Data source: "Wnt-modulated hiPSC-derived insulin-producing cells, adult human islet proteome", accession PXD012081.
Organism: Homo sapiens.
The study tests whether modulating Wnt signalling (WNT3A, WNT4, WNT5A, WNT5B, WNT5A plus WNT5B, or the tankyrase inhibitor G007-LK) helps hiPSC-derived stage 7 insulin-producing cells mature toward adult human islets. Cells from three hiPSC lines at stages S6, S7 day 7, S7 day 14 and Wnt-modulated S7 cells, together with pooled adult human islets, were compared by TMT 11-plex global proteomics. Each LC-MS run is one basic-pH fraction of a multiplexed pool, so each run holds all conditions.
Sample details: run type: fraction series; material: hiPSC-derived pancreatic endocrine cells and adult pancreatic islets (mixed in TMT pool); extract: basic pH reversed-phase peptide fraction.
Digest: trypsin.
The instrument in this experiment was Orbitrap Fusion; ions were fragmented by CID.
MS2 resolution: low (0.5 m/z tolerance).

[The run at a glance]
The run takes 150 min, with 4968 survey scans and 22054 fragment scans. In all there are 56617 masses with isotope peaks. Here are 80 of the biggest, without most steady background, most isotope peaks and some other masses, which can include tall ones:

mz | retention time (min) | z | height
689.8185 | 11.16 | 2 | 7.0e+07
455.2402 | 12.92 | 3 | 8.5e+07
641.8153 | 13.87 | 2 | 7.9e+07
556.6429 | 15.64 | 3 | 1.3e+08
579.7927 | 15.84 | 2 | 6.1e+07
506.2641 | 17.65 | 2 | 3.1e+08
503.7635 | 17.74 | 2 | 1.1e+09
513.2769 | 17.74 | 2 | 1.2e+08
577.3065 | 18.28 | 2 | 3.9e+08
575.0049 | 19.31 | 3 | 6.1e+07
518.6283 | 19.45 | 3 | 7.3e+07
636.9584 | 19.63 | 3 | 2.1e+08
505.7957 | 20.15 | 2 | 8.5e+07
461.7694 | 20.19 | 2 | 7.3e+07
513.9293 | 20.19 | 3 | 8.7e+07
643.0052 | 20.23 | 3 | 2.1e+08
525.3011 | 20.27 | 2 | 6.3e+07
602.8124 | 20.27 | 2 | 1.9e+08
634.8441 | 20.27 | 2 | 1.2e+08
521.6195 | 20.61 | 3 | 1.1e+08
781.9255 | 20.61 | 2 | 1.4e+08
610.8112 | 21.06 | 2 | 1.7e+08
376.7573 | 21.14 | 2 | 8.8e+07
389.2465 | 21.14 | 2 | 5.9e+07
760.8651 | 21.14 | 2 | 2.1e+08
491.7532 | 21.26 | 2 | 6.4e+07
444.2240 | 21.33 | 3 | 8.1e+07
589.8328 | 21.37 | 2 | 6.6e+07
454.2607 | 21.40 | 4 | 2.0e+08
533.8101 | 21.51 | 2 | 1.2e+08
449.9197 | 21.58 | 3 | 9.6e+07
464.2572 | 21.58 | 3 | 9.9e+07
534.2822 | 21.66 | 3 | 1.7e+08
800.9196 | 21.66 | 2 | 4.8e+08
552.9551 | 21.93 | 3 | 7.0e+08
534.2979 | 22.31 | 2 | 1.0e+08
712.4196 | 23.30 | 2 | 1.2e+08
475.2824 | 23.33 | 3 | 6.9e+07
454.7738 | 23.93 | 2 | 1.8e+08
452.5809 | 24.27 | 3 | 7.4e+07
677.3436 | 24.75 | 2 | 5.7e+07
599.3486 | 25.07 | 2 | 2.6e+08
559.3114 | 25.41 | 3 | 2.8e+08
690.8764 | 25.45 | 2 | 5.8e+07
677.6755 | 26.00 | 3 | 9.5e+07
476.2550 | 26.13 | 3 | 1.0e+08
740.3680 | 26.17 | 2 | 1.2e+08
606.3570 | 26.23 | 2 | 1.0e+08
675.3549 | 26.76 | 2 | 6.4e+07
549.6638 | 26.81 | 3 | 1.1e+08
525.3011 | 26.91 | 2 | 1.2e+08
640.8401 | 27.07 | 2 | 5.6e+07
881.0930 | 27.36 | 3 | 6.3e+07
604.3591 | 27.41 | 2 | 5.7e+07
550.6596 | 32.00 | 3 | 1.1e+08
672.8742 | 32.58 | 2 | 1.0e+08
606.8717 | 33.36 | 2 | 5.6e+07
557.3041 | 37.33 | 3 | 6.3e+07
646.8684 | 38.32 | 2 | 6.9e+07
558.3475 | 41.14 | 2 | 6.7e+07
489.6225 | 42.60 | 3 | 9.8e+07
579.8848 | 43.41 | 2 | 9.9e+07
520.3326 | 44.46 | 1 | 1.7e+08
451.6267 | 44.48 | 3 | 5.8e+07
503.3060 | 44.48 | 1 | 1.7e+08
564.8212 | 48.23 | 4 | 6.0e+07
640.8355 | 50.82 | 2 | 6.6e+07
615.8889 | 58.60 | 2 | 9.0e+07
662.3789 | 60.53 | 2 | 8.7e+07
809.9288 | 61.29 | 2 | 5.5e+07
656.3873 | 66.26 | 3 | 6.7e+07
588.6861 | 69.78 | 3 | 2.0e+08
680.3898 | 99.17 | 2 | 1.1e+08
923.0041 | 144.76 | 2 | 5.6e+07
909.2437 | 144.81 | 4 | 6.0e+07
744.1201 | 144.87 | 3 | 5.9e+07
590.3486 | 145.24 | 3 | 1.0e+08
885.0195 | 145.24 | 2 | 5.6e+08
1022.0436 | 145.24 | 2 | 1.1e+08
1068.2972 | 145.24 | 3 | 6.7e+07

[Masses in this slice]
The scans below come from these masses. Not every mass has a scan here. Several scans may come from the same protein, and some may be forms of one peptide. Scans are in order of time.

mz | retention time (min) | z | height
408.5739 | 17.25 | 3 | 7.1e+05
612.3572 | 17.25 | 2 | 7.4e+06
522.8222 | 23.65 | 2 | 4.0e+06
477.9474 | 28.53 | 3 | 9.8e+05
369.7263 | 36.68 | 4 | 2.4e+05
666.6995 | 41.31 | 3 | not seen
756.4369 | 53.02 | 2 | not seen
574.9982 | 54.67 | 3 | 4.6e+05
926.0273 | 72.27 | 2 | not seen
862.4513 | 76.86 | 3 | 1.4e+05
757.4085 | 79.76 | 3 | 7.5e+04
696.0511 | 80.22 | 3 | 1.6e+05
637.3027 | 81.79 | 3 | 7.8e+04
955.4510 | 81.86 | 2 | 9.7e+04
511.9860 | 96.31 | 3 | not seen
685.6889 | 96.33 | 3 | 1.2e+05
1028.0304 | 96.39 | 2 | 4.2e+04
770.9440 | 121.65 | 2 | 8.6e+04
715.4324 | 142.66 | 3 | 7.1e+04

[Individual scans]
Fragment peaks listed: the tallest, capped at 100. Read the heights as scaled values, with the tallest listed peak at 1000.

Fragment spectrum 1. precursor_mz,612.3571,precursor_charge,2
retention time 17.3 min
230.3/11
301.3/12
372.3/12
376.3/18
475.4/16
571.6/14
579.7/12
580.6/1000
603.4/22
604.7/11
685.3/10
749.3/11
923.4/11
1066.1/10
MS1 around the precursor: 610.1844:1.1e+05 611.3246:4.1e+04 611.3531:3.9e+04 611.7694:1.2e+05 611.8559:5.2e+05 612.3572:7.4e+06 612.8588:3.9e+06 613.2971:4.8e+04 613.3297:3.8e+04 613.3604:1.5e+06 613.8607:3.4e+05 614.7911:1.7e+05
Fragment assignments: 376.3 (y1+) | 475.4 (y2+) | 301.3 (b1+) | 372.3 (b2+)
First choice: (tmt)-AATM(ox)EVK(tmt) 0.90
From: Epiplakin (EPPK1, P58107)

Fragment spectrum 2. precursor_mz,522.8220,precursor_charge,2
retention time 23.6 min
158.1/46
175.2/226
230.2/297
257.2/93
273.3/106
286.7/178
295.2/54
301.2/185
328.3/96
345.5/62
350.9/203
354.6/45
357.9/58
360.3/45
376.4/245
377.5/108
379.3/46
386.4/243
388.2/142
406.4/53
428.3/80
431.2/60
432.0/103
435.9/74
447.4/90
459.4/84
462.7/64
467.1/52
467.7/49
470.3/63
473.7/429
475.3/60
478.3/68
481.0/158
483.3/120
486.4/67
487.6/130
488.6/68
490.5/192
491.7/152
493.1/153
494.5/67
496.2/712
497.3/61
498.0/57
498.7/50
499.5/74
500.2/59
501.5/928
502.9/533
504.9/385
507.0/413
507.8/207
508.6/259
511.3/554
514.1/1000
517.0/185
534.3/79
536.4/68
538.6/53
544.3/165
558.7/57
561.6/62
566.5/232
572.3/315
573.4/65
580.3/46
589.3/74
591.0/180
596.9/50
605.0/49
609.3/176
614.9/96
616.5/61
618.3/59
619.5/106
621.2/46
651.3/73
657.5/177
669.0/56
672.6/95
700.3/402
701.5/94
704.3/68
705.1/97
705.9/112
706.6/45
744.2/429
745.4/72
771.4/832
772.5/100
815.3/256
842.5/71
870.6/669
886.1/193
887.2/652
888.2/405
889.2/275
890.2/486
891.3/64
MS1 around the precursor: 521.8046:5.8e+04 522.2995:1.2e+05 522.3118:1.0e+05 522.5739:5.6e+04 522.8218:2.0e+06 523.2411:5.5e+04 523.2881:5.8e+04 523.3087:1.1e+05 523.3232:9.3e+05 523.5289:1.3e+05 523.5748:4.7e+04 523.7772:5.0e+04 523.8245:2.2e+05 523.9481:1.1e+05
Fragment assignments: 175.2 (y1+) | 544.3 (y5+) | 657.5 (y6+) | 744.2 (y7+) | 301.2 (b1+) | 388.2 (b2+) | 501.5 (b3+) | 572.3 (b4+) | 700.3 (b5+) | 771.4 (b6+) | 870.6 (b7+) | 158.1 (y1-NH3+) | 257.2 (y2-NH3+) | 328.3 (y3-NH3+) | 483.3 (b3-H2O+) | 273.3 (a1+) | 360.3 (a2+) | 514.1 (prec-H2O++) | 573.4 (b4+ 13C) | 745.4 (y7+ 13C) | 772.5 (b6+ 13C)
First choice: (tmt)-ASIAQAVR 0.99
From: Epiplakin (EPPK1, P58107)

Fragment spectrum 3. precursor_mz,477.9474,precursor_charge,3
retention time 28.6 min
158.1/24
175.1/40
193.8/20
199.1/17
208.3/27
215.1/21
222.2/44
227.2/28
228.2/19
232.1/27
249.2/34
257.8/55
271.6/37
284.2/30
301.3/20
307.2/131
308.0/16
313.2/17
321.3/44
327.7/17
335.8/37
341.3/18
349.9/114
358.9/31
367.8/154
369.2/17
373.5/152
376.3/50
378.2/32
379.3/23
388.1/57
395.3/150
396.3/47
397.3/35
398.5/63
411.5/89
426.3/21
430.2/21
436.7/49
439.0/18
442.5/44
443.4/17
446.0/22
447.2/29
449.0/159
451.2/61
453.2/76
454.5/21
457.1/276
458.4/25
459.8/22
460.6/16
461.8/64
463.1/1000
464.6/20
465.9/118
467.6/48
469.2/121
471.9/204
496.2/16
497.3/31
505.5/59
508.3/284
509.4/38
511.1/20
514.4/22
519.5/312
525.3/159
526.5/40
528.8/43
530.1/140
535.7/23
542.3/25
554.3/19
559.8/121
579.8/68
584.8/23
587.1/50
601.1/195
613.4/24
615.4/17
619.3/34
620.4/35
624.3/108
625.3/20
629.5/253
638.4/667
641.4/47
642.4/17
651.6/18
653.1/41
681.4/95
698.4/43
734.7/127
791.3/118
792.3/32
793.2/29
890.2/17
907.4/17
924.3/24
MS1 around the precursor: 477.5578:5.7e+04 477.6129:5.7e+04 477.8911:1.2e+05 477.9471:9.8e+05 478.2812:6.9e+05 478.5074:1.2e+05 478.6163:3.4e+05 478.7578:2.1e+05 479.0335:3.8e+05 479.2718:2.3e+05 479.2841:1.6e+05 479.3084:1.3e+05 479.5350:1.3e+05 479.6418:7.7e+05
Fragment assignments: 175.1 (y1+) | 232.1 (y2+) | 395.3 (y3+) | 508.3 (y4+) | 734.7 (y6+) | 367.8 (y6++) | 791.3 (y7+) | 542.3 (b3+) | 641.4 (b4+) | 698.4 (b5+) | 349.9 (b5++) | 463.1 (b7++) | 519.5 (b8++) | 601.1 (b9++) | 629.5 (b10++) | 525.3 (b3-NH3+) | 624.3 (b4-NH3+) | 514.4 (a3+) | 509.4 (y4+ 13C) | 625.3 (b4-NH3+ 13C) | 642.4 (b4+ 13C) | 792.3 (y7+ 13C)
First choice: (tmt)-RGVVGPELYGR 0.99
From: Epiplakin (EPPK1, P58107)

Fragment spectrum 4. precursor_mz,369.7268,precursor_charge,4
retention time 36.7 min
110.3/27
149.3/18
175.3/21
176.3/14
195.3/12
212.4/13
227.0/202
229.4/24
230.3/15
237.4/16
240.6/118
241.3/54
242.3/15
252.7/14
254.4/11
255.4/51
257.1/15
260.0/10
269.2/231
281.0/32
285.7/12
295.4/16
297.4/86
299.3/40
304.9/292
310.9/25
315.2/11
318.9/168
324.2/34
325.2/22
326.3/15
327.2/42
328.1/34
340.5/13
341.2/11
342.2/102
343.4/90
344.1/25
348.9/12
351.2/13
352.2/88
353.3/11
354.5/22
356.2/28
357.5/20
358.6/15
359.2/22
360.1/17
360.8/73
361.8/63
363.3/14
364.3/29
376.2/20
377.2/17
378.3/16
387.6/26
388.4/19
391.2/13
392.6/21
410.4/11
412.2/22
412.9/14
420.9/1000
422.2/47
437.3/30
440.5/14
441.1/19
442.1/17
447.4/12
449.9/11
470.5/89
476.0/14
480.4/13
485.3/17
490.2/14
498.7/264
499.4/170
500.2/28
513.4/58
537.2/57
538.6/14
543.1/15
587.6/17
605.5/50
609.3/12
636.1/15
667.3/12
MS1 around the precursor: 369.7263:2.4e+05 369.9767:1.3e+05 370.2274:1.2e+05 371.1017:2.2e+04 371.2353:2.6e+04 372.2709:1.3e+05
Fragment assignments: 175.3 (y1+) | 420.9 (y7++) | 470.5 (y8++) | 498.7 (y9++) | 240.6 (b2++) | 269.2 (b3++) | 318.9 (b4++) | 297.4 (b6+++)
First choice: (tmt)-LHGVPRPLAMR 0.99
From: Transcription factor GATA-4 (GATA4, P43694)

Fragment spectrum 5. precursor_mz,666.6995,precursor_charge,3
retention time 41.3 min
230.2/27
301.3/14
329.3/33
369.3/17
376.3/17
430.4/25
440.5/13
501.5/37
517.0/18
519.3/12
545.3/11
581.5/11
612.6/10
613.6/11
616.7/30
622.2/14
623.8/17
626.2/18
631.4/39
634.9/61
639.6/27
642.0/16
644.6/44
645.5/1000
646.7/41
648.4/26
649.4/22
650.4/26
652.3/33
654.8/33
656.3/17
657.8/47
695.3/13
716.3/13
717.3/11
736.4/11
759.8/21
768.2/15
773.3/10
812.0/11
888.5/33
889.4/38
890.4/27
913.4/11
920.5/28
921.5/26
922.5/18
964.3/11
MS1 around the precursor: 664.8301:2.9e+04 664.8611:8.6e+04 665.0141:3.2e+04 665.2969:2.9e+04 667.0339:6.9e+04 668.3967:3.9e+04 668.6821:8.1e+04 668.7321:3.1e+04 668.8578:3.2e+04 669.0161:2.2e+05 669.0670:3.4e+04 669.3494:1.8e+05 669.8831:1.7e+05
Fragment assignments: -
First choice: (tmt)-WEVEEM(ox)K(tmt)ESK(tmt) 0.45
From: Calnexin (CANX, P27824), if the peptide is right

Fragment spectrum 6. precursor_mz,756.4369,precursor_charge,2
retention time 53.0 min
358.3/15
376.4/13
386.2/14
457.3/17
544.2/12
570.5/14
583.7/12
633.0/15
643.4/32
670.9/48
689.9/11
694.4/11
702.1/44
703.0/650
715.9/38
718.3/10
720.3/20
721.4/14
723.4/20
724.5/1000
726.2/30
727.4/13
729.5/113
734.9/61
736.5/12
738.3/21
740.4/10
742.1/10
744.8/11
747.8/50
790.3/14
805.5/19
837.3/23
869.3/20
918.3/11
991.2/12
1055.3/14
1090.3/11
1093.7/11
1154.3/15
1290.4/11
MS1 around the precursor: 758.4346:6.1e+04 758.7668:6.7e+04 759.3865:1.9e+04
Fragment assignments: 643.4 (b4+)
First choice: (tmt)-QVSVFQAM(ox)K(tmt) 0.90
From: Epiplakin (EPPK1, P58107)

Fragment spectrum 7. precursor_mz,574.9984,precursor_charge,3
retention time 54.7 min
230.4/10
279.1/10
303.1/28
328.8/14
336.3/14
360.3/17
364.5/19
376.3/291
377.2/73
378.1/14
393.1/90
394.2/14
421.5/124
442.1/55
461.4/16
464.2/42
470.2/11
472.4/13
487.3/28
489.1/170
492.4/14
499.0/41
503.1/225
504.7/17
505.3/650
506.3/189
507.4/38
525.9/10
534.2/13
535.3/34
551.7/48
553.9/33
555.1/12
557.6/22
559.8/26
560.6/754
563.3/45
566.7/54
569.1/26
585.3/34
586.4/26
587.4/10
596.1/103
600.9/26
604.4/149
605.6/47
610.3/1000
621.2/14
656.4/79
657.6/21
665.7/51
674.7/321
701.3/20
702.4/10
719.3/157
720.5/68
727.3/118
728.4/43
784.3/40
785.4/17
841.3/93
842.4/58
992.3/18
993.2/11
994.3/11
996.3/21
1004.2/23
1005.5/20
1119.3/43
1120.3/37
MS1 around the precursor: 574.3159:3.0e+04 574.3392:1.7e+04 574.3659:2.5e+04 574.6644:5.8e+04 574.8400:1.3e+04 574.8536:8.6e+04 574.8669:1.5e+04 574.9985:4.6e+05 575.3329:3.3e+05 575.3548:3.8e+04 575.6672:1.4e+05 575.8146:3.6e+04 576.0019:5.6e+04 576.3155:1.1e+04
Fragment assignments: 376.3 (y1+) | 442.1 (y5++) | 585.3 (b3+) | 656.4 (b4+) | 784.3 (b5+) | 393.1 (b5++) | 841.3 (b6+) | 421.5 (b6++) | 674.7 (b10++) | 569.1 (prec-H2O+++) | 785.4 (b5+ 13C) | 842.4 (b6+ 13C)
First choice: (tmt)-ELIAQGEFVMK(tmt) 0.80
From: Electron transfer flavoprotein regulatory factor 1 (ETFRF1, Q6IPR1), if the peptide is right

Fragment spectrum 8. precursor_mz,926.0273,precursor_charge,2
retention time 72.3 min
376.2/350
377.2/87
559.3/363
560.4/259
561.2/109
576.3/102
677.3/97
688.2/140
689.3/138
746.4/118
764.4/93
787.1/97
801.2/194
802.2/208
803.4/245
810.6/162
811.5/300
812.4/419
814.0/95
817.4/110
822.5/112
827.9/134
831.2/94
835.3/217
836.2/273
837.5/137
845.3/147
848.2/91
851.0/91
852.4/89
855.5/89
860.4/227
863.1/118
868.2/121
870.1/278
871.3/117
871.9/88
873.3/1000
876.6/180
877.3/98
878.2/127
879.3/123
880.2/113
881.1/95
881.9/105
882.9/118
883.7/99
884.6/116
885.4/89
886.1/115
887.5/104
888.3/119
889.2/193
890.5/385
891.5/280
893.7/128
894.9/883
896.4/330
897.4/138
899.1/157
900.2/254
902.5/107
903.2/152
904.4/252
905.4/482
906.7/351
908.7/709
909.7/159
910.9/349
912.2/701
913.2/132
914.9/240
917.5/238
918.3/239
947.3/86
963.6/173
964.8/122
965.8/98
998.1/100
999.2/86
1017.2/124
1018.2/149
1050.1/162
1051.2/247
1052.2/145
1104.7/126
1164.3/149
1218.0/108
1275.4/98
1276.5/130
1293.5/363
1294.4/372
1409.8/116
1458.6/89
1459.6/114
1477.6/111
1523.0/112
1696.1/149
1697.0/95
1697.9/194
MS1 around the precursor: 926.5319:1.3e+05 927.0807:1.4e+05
Fragment assignments: 376.2 (y1+) | 576.3 (y3+) | 677.3 (y4+) | 963.6 (y7+) | 559.3 (b3+) | 688.2 (b4+) | 888.3 (b6+) | 377.2 (y1+ 13C)
First choice: (tmt)-TLDELSQGTTTVK(tmt) 0.90
From: Epiplakin (EPPK1, P58107)

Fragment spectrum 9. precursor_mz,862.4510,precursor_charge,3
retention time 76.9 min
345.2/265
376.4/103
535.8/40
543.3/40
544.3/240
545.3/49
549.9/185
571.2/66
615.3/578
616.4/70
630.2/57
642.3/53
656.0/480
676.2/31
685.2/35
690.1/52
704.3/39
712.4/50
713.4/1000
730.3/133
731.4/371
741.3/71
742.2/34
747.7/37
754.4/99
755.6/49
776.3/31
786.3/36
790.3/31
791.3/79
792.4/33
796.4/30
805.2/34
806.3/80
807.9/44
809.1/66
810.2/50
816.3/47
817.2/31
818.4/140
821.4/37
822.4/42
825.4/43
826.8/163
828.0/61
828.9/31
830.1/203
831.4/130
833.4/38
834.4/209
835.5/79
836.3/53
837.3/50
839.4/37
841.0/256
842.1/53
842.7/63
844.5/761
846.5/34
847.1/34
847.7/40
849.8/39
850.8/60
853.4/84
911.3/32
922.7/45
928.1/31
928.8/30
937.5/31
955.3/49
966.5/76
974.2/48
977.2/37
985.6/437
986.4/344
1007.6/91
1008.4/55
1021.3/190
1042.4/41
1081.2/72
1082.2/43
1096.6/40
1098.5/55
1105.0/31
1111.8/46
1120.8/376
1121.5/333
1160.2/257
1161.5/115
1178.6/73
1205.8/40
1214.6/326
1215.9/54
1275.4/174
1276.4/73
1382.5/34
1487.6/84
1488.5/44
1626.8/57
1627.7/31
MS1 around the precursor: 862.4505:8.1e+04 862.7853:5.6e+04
Fragment assignments: 376.4 (y1+) | 544.3 (y3+) | 615.3 (y4+) | 730.3 (y5+) | 1275.4 (y9+) | 1487.6 (y11+) | 1120.8 (y16++) | 345.2 (b1+) | 571.2 (b3+) | 642.3 (b4+) | 741.3 (b5+) | 1098.5 (b6+) | 549.9 (b6++) | 656.0 (b8++) | 713.4 (b9++) | 985.6 (b13++) | 1021.3 (b14++) | 712.4 (y5-H2O+) | 543.3 (a3+) | 545.3 (y3+ 13C) | 616.4 (y4+ 13C) | 742.2 (b5+ 13C) | 1276.4 (y9+ 13C) | 1488.5 (y11+ 13C)
First choice: (tmt)-DPEAVK(tmt)PDDWDEDAPAK(tmt) 0.99
From: Calnexin (CANX, P27824)

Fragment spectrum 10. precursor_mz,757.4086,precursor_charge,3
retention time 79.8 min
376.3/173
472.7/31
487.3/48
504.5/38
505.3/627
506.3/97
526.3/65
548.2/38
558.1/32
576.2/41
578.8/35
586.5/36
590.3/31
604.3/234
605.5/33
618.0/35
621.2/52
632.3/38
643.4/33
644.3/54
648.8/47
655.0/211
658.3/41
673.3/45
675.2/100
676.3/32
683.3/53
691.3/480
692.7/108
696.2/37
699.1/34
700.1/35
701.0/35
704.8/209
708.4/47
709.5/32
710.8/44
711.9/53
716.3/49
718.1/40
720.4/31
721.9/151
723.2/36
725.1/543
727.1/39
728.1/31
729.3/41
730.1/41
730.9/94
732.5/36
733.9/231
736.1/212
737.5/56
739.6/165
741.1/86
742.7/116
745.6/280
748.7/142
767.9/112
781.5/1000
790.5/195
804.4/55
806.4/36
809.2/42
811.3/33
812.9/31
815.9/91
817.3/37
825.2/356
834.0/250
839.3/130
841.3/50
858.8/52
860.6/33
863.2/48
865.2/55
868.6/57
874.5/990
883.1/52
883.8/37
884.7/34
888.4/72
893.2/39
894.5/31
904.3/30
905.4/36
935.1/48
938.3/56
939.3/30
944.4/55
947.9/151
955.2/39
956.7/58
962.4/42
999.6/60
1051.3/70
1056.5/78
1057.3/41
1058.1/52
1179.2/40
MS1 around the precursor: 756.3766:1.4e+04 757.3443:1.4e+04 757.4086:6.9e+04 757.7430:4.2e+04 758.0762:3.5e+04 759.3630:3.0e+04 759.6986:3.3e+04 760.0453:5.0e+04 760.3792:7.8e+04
Fragment assignments: 376.3 (y1+) | 505.3 (y2+) | 604.3 (y3+) | 691.3 (y4+) | 804.4 (y5+) | 962.4 (y7+) | 632.3 (b4+) | 655.0 (b9++) | 733.9 (b11++) | 790.5 (b12++) | 834.0 (b13++) | 947.9 (b15++) | 725.1 (b11-H2O++) | 781.5 (b12-H2O++) | 825.2 (b13-H2O++) | 874.5 (b14-H2O++) | 506.3 (y2+ 13C)
First choice: (tmt)-AM(ox)LAQQYQEGTLSVEK(tmt) 0.99
From: Epiplakin (EPPK1, P58107)

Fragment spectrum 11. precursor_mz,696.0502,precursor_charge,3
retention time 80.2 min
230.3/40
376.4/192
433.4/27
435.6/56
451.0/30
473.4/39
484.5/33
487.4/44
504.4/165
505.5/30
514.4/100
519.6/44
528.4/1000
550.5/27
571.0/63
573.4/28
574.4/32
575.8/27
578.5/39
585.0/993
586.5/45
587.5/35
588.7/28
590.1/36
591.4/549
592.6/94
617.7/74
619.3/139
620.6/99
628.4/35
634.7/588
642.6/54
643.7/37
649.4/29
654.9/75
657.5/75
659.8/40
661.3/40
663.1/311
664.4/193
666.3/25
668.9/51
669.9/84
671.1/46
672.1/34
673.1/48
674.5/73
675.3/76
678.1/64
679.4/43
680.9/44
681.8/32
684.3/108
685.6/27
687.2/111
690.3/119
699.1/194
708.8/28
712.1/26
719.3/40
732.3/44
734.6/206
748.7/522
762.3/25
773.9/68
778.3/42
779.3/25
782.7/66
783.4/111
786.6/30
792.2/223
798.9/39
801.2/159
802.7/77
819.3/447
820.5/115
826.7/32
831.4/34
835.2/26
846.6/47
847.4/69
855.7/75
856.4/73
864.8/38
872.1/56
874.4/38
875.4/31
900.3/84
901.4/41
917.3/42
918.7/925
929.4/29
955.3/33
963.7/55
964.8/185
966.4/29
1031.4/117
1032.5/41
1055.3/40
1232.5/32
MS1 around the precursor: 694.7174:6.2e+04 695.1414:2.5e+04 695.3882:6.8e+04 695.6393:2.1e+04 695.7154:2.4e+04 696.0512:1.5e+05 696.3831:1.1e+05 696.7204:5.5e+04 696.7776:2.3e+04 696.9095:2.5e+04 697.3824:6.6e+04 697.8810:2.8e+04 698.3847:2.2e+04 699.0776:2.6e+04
Fragment assignments: 376.4 (y1+) | 504.4 (y2+) | 591.4 (y3+) | 918.7 (y6+) | 734.6 (y11++) | 872.1 (y13++) | 619.3 (b3+) | 732.3 (b4+) | 528.4 (b7++) | 699.1 (b10++) | 748.7 (b11++) | 585.0 (y8++ or b8++) | 634.7 (y9++ or b9++) | 792.2 (b12++ or y12++) | 819.3 (b5+ or y5+) | 505.5 (y2+ 13C) | 592.6 (y3+ 13C)
First choice: (tmt)-NC(cam)DISVHLVEVSQK(tmt) 0.99
From: Protein arginine methyltransferase NDUFAF7, mitochondrial (NDUFAF7, Q7L592)

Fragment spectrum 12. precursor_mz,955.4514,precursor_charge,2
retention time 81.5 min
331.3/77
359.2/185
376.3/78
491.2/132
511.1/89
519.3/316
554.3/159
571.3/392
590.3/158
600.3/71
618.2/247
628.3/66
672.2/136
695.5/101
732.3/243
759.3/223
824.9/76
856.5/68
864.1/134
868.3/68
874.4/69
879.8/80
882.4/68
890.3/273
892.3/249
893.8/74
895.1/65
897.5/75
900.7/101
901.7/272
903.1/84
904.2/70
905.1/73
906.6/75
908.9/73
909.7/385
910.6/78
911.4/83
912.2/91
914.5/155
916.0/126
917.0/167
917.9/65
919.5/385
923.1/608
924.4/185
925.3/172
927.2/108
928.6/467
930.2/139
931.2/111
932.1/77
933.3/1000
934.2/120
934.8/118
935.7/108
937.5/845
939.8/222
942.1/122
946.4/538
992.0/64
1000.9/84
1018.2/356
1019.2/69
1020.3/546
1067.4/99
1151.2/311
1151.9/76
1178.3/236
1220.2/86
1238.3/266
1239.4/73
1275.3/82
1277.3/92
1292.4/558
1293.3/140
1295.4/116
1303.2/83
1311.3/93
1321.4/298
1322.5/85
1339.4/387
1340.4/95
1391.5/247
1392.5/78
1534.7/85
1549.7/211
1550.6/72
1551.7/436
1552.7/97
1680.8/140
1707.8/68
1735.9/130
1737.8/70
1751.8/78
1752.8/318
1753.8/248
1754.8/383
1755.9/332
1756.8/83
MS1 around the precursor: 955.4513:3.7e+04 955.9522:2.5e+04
Fragment assignments: 571.3 (y4+) | 672.2 (y5+) | 759.3 (y6+) | 890.3 (y7+) | 1018.2 (y9+) | 1178.3 (y10+) | 1292.4 (y11+) | 1391.5 (y12+) | 1551.7 (y13+) | 359.2 (b1+) | 519.3 (b2+) | 618.2 (b3+) | 732.3 (b4+) | 892.3 (b5+) | 1020.3 (b7+) | 1151.2 (b8+) | 1238.3 (b9+) | 1339.4 (b10+) | 1549.7 (b12+) | 600.3 (b3-H2O+) | 874.4 (b5-H2O+) | 1321.4 (b10-H2O+) | 491.2 (a2+) | 590.3 (a3+) | 864.1 (a5+) | 946.4 (prec-H2O++) | 1019.2 (y9+ 13C) | 1239.4 (b9+ 13C) | 1293.3 (y11+ 13C) | 1322.5 (b10-H2O+ 13C) | 1340.4 (b10+ 13C) | 1392.5 (y12+ 13C) | 1550.6 (b12+ 13C) | 1552.7 (y13+ 13C)
First choice: (tmt)-EC(cam)VNC(cam)GAMSTPLWR 0.99
From: Transcription factor GATA-4 (GATA4, P43694)

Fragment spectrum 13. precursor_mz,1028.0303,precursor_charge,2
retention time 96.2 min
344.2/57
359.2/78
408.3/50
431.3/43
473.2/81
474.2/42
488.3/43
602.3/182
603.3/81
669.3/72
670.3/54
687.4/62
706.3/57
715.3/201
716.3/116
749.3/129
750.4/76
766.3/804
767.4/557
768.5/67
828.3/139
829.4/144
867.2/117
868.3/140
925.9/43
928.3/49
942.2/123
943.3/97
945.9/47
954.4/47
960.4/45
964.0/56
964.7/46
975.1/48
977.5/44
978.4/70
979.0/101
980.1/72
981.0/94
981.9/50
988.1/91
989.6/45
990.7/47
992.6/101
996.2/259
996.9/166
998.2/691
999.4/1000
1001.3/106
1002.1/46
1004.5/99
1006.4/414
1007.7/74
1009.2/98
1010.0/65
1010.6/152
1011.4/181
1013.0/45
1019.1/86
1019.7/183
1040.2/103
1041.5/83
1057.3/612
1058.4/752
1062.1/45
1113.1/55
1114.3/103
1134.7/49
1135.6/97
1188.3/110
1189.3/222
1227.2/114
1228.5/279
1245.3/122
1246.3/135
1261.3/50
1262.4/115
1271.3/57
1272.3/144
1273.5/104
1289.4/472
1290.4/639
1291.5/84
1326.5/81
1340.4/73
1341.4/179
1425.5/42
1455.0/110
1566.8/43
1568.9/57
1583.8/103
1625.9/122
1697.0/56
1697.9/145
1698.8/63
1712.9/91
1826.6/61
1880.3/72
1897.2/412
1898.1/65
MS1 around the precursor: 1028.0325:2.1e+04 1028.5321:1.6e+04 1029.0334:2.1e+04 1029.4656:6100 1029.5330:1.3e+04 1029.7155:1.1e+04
Fragment assignments: 359.2 (y3+) | 473.2 (y4+) | 669.3 (y6+) | 766.3 (y7+) | 867.2 (y8+) | 998.2 (y9+) | 1227.2 (y11+) | 1340.4 (y12+) | 344.2 (b1+) | 431.3 (b2+) | 488.3 (b3+) | 602.3 (b4+) | 715.3 (b5+) | 828.3 (b6+) | 942.2 (b7+) | 1057.3 (b8+) | 1188.3 (b9+) | 1289.4 (b10+) | 749.3 (y7-NH3+) | 1040.2 (b8-NH3+) | 1271.3 (b10-H2O+) | 1272.3 (b10-NH3+) | 1019.1 (prec-H2O++) | 603.3 (b4+ 13C) | 716.3 (b5+ 13C) | 750.4 (y7-NH3+ 13C) | 1273.5 (b10-NH3+ 13C)
First choice: (tmt)-NSGNLLNDMTPPVNPSR 0.99
From: Calnexin (CANX, P27824)

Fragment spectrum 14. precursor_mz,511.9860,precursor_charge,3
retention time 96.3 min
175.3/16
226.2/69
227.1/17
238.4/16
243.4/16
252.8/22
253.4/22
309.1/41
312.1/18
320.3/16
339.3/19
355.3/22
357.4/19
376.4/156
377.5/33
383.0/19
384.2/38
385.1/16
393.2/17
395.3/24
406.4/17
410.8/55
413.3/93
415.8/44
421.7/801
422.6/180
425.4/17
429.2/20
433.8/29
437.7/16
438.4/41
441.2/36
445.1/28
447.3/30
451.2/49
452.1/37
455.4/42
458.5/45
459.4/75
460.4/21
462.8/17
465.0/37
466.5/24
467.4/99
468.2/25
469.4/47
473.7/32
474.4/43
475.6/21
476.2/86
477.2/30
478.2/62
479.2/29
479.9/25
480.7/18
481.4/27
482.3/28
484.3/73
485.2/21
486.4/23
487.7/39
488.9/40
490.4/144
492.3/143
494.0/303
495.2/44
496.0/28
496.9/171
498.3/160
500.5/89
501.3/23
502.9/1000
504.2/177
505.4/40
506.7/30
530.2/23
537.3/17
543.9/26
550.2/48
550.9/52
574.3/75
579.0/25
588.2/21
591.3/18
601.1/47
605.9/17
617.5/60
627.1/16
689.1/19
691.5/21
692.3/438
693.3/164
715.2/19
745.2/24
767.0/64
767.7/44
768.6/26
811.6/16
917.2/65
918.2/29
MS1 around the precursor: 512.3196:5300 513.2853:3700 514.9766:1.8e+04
Fragment assignments: 376.4 (y1+) | 504.2 (y2+) | 421.7 (y5++) | 692.3 (b4+) | 377.5 (y1+ 13C) | 505.4 (y2+ 13C) | 693.3 (b4+ 13C)
First choice: (tmt)-YSVIPQIQK(tmt) 0.90
From: F-box only protein 4 (FBXO4, Q9UKT5)

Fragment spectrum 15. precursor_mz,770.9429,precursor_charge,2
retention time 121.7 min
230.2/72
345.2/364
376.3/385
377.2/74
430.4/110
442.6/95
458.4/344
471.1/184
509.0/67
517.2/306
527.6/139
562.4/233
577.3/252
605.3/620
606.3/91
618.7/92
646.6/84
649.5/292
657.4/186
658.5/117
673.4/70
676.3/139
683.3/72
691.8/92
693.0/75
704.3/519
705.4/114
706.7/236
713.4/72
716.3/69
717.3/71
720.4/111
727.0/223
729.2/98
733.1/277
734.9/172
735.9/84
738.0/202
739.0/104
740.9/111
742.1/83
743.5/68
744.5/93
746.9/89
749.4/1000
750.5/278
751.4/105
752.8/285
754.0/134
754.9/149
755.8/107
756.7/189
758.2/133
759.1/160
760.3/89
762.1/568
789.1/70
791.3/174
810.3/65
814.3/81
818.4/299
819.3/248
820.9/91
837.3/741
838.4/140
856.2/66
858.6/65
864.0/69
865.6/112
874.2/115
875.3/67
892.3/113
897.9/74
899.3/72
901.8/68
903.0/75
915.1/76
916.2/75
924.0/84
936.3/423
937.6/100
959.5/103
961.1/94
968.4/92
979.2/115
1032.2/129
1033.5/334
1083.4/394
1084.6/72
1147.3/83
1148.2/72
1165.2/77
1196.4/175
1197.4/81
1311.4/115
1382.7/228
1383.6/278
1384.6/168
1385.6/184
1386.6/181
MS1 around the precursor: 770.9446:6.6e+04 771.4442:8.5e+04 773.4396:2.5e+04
Fragment assignments: 376.3 (y1+) | 562.4 (y2+) | 649.5 (y3+) | 837.3 (y5+) | 936.3 (y6+) | 1083.4 (y7+) | 345.2 (b1+) | 458.4 (b2+) | 605.3 (b3+) | 704.3 (b4+) | 791.3 (b5+) | 892.3 (b6+) | 430.4 (a2+) | 577.3 (a3+) | 762.1 (prec-H2O++) | 377.2 (y1+ 13C) | 606.3 (b3+ 13C) | 705.4 (b4+ 13C) | 838.4 (y5+ 13C) | 1084.6 (y7+ 13C)
First choice: (tmt)-DLFVSTSWK(tmt) 0.99
From: Ferroptosis suppressor protein 1 (AIFM2, Q9BRQ8)

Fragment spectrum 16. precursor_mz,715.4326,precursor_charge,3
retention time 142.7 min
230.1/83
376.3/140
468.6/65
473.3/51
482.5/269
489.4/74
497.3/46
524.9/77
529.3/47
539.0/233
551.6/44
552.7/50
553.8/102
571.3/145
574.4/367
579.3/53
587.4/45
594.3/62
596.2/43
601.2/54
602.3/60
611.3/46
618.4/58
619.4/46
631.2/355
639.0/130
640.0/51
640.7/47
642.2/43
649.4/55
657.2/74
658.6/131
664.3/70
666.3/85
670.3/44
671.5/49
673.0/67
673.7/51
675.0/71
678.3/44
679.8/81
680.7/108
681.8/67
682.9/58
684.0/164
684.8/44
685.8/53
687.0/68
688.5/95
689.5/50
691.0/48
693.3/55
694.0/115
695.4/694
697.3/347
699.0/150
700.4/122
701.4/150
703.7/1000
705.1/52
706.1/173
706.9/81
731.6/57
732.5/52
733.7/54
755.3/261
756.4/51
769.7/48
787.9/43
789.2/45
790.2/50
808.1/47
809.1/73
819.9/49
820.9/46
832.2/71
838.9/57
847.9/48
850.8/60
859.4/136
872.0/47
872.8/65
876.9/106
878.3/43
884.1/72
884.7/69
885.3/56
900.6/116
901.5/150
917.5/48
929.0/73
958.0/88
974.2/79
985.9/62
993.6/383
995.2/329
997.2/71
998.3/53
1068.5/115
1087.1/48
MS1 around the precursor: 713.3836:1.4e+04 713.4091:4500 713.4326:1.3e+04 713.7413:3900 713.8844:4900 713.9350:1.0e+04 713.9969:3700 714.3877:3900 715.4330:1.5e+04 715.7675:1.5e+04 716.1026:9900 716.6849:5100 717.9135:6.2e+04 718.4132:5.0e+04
Fragment assignments: 529.3 (y4+) | 658.6 (y5+) | 755.3 (y6+) | 1068.5 (y9+) | 706.1 (y12++) | 482.5 (b4++) | 539.0 (b5++) | 574.4 (b6++) | 631.2 (b7++) | 695.4 (b8++) | 756.4 (y6+ 13C)
First choice: (tmt)-FK(tmt)TQIALEPEQILR 0.99
From: Programmed cell death protein 2 (PDCD2, Q16342)

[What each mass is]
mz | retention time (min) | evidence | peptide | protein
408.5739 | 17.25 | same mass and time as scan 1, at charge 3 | (tmt)-AATM(ox)EVK(tmt) | EPPK1
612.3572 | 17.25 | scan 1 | (tmt)-AATM(ox)EVK(tmt) | EPPK1
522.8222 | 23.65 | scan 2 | (tmt)-ASIAQAVR | EPPK1
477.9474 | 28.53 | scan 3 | (tmt)-RGVVGPELYGR | EPPK1
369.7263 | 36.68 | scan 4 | (tmt)-LHGVPRPLAMR | GATA4
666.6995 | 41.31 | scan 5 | (tmt)-WEVEEM(ox)K(tmt)ESK(tmt) (only a guess) | CANX, if the peptide is right
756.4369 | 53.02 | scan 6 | (tmt)-QVSVFQAM(ox)K(tmt) | EPPK1
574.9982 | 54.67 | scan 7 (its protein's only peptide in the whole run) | (tmt)-ELIAQGEFVMK(tmt) (uncertain) | ETFRF1, if the peptide is right (rests on one peptide)
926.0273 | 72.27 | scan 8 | (tmt)-TLDELSQGTTTVK(tmt) | EPPK1
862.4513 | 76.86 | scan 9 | (tmt)-DPEAVK(tmt)PDDWDEDAPAK(tmt) | CANX
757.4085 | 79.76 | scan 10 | (tmt)-AM(ox)LAQQYQEGTLSVEK(tmt) | EPPK1
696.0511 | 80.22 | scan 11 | (tmt)-NC(cam)DISVHLVEVSQK(tmt) | NDUFAF7
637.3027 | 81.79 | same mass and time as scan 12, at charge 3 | (tmt)-EC(cam)VNC(cam)GAMSTPLWR | GATA4
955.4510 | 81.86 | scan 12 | (tmt)-EC(cam)VNC(cam)GAMSTPLWR | GATA4
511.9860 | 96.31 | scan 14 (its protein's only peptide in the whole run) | (tmt)-YSVIPQIQK(tmt) | FBXO4 (rests on one peptide)
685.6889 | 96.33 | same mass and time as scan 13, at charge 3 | (tmt)-NSGNLLNDMTPPVNPSR | CANX
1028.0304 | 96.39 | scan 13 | (tmt)-NSGNLLNDMTPPVNPSR | CANX
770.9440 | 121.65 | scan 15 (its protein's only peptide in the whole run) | (tmt)-DLFVSTSWK(tmt) | AIFM2 (rests on one peptide)
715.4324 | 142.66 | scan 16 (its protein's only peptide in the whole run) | (tmt)-FK(tmt)TQIALEPEQILR | PDCD2 (rests on one peptide)

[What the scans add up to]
- Scans 1, 2, 3, 6, 8 and 10: 6 peptides of Epiplakin (EPPK1, P58107). These scans cover residues 525-540, 990-1000, 1019-1027, 1260-1267, 1543-1555 and 2519-2525 of its 5088 residues.
- Scans 4 and 12: 2 peptides of Transcription factor GATA-4 (GATA4, P43694). These scans cover residues 216-229 and 301-311 of its 442 residues.
- Scans 9 and 13: 2 peptides of Calnexin (CANX, P27824). These scans cover residues 258-274 and 295-311 of its 592 residues. Scan 5 may belong here too.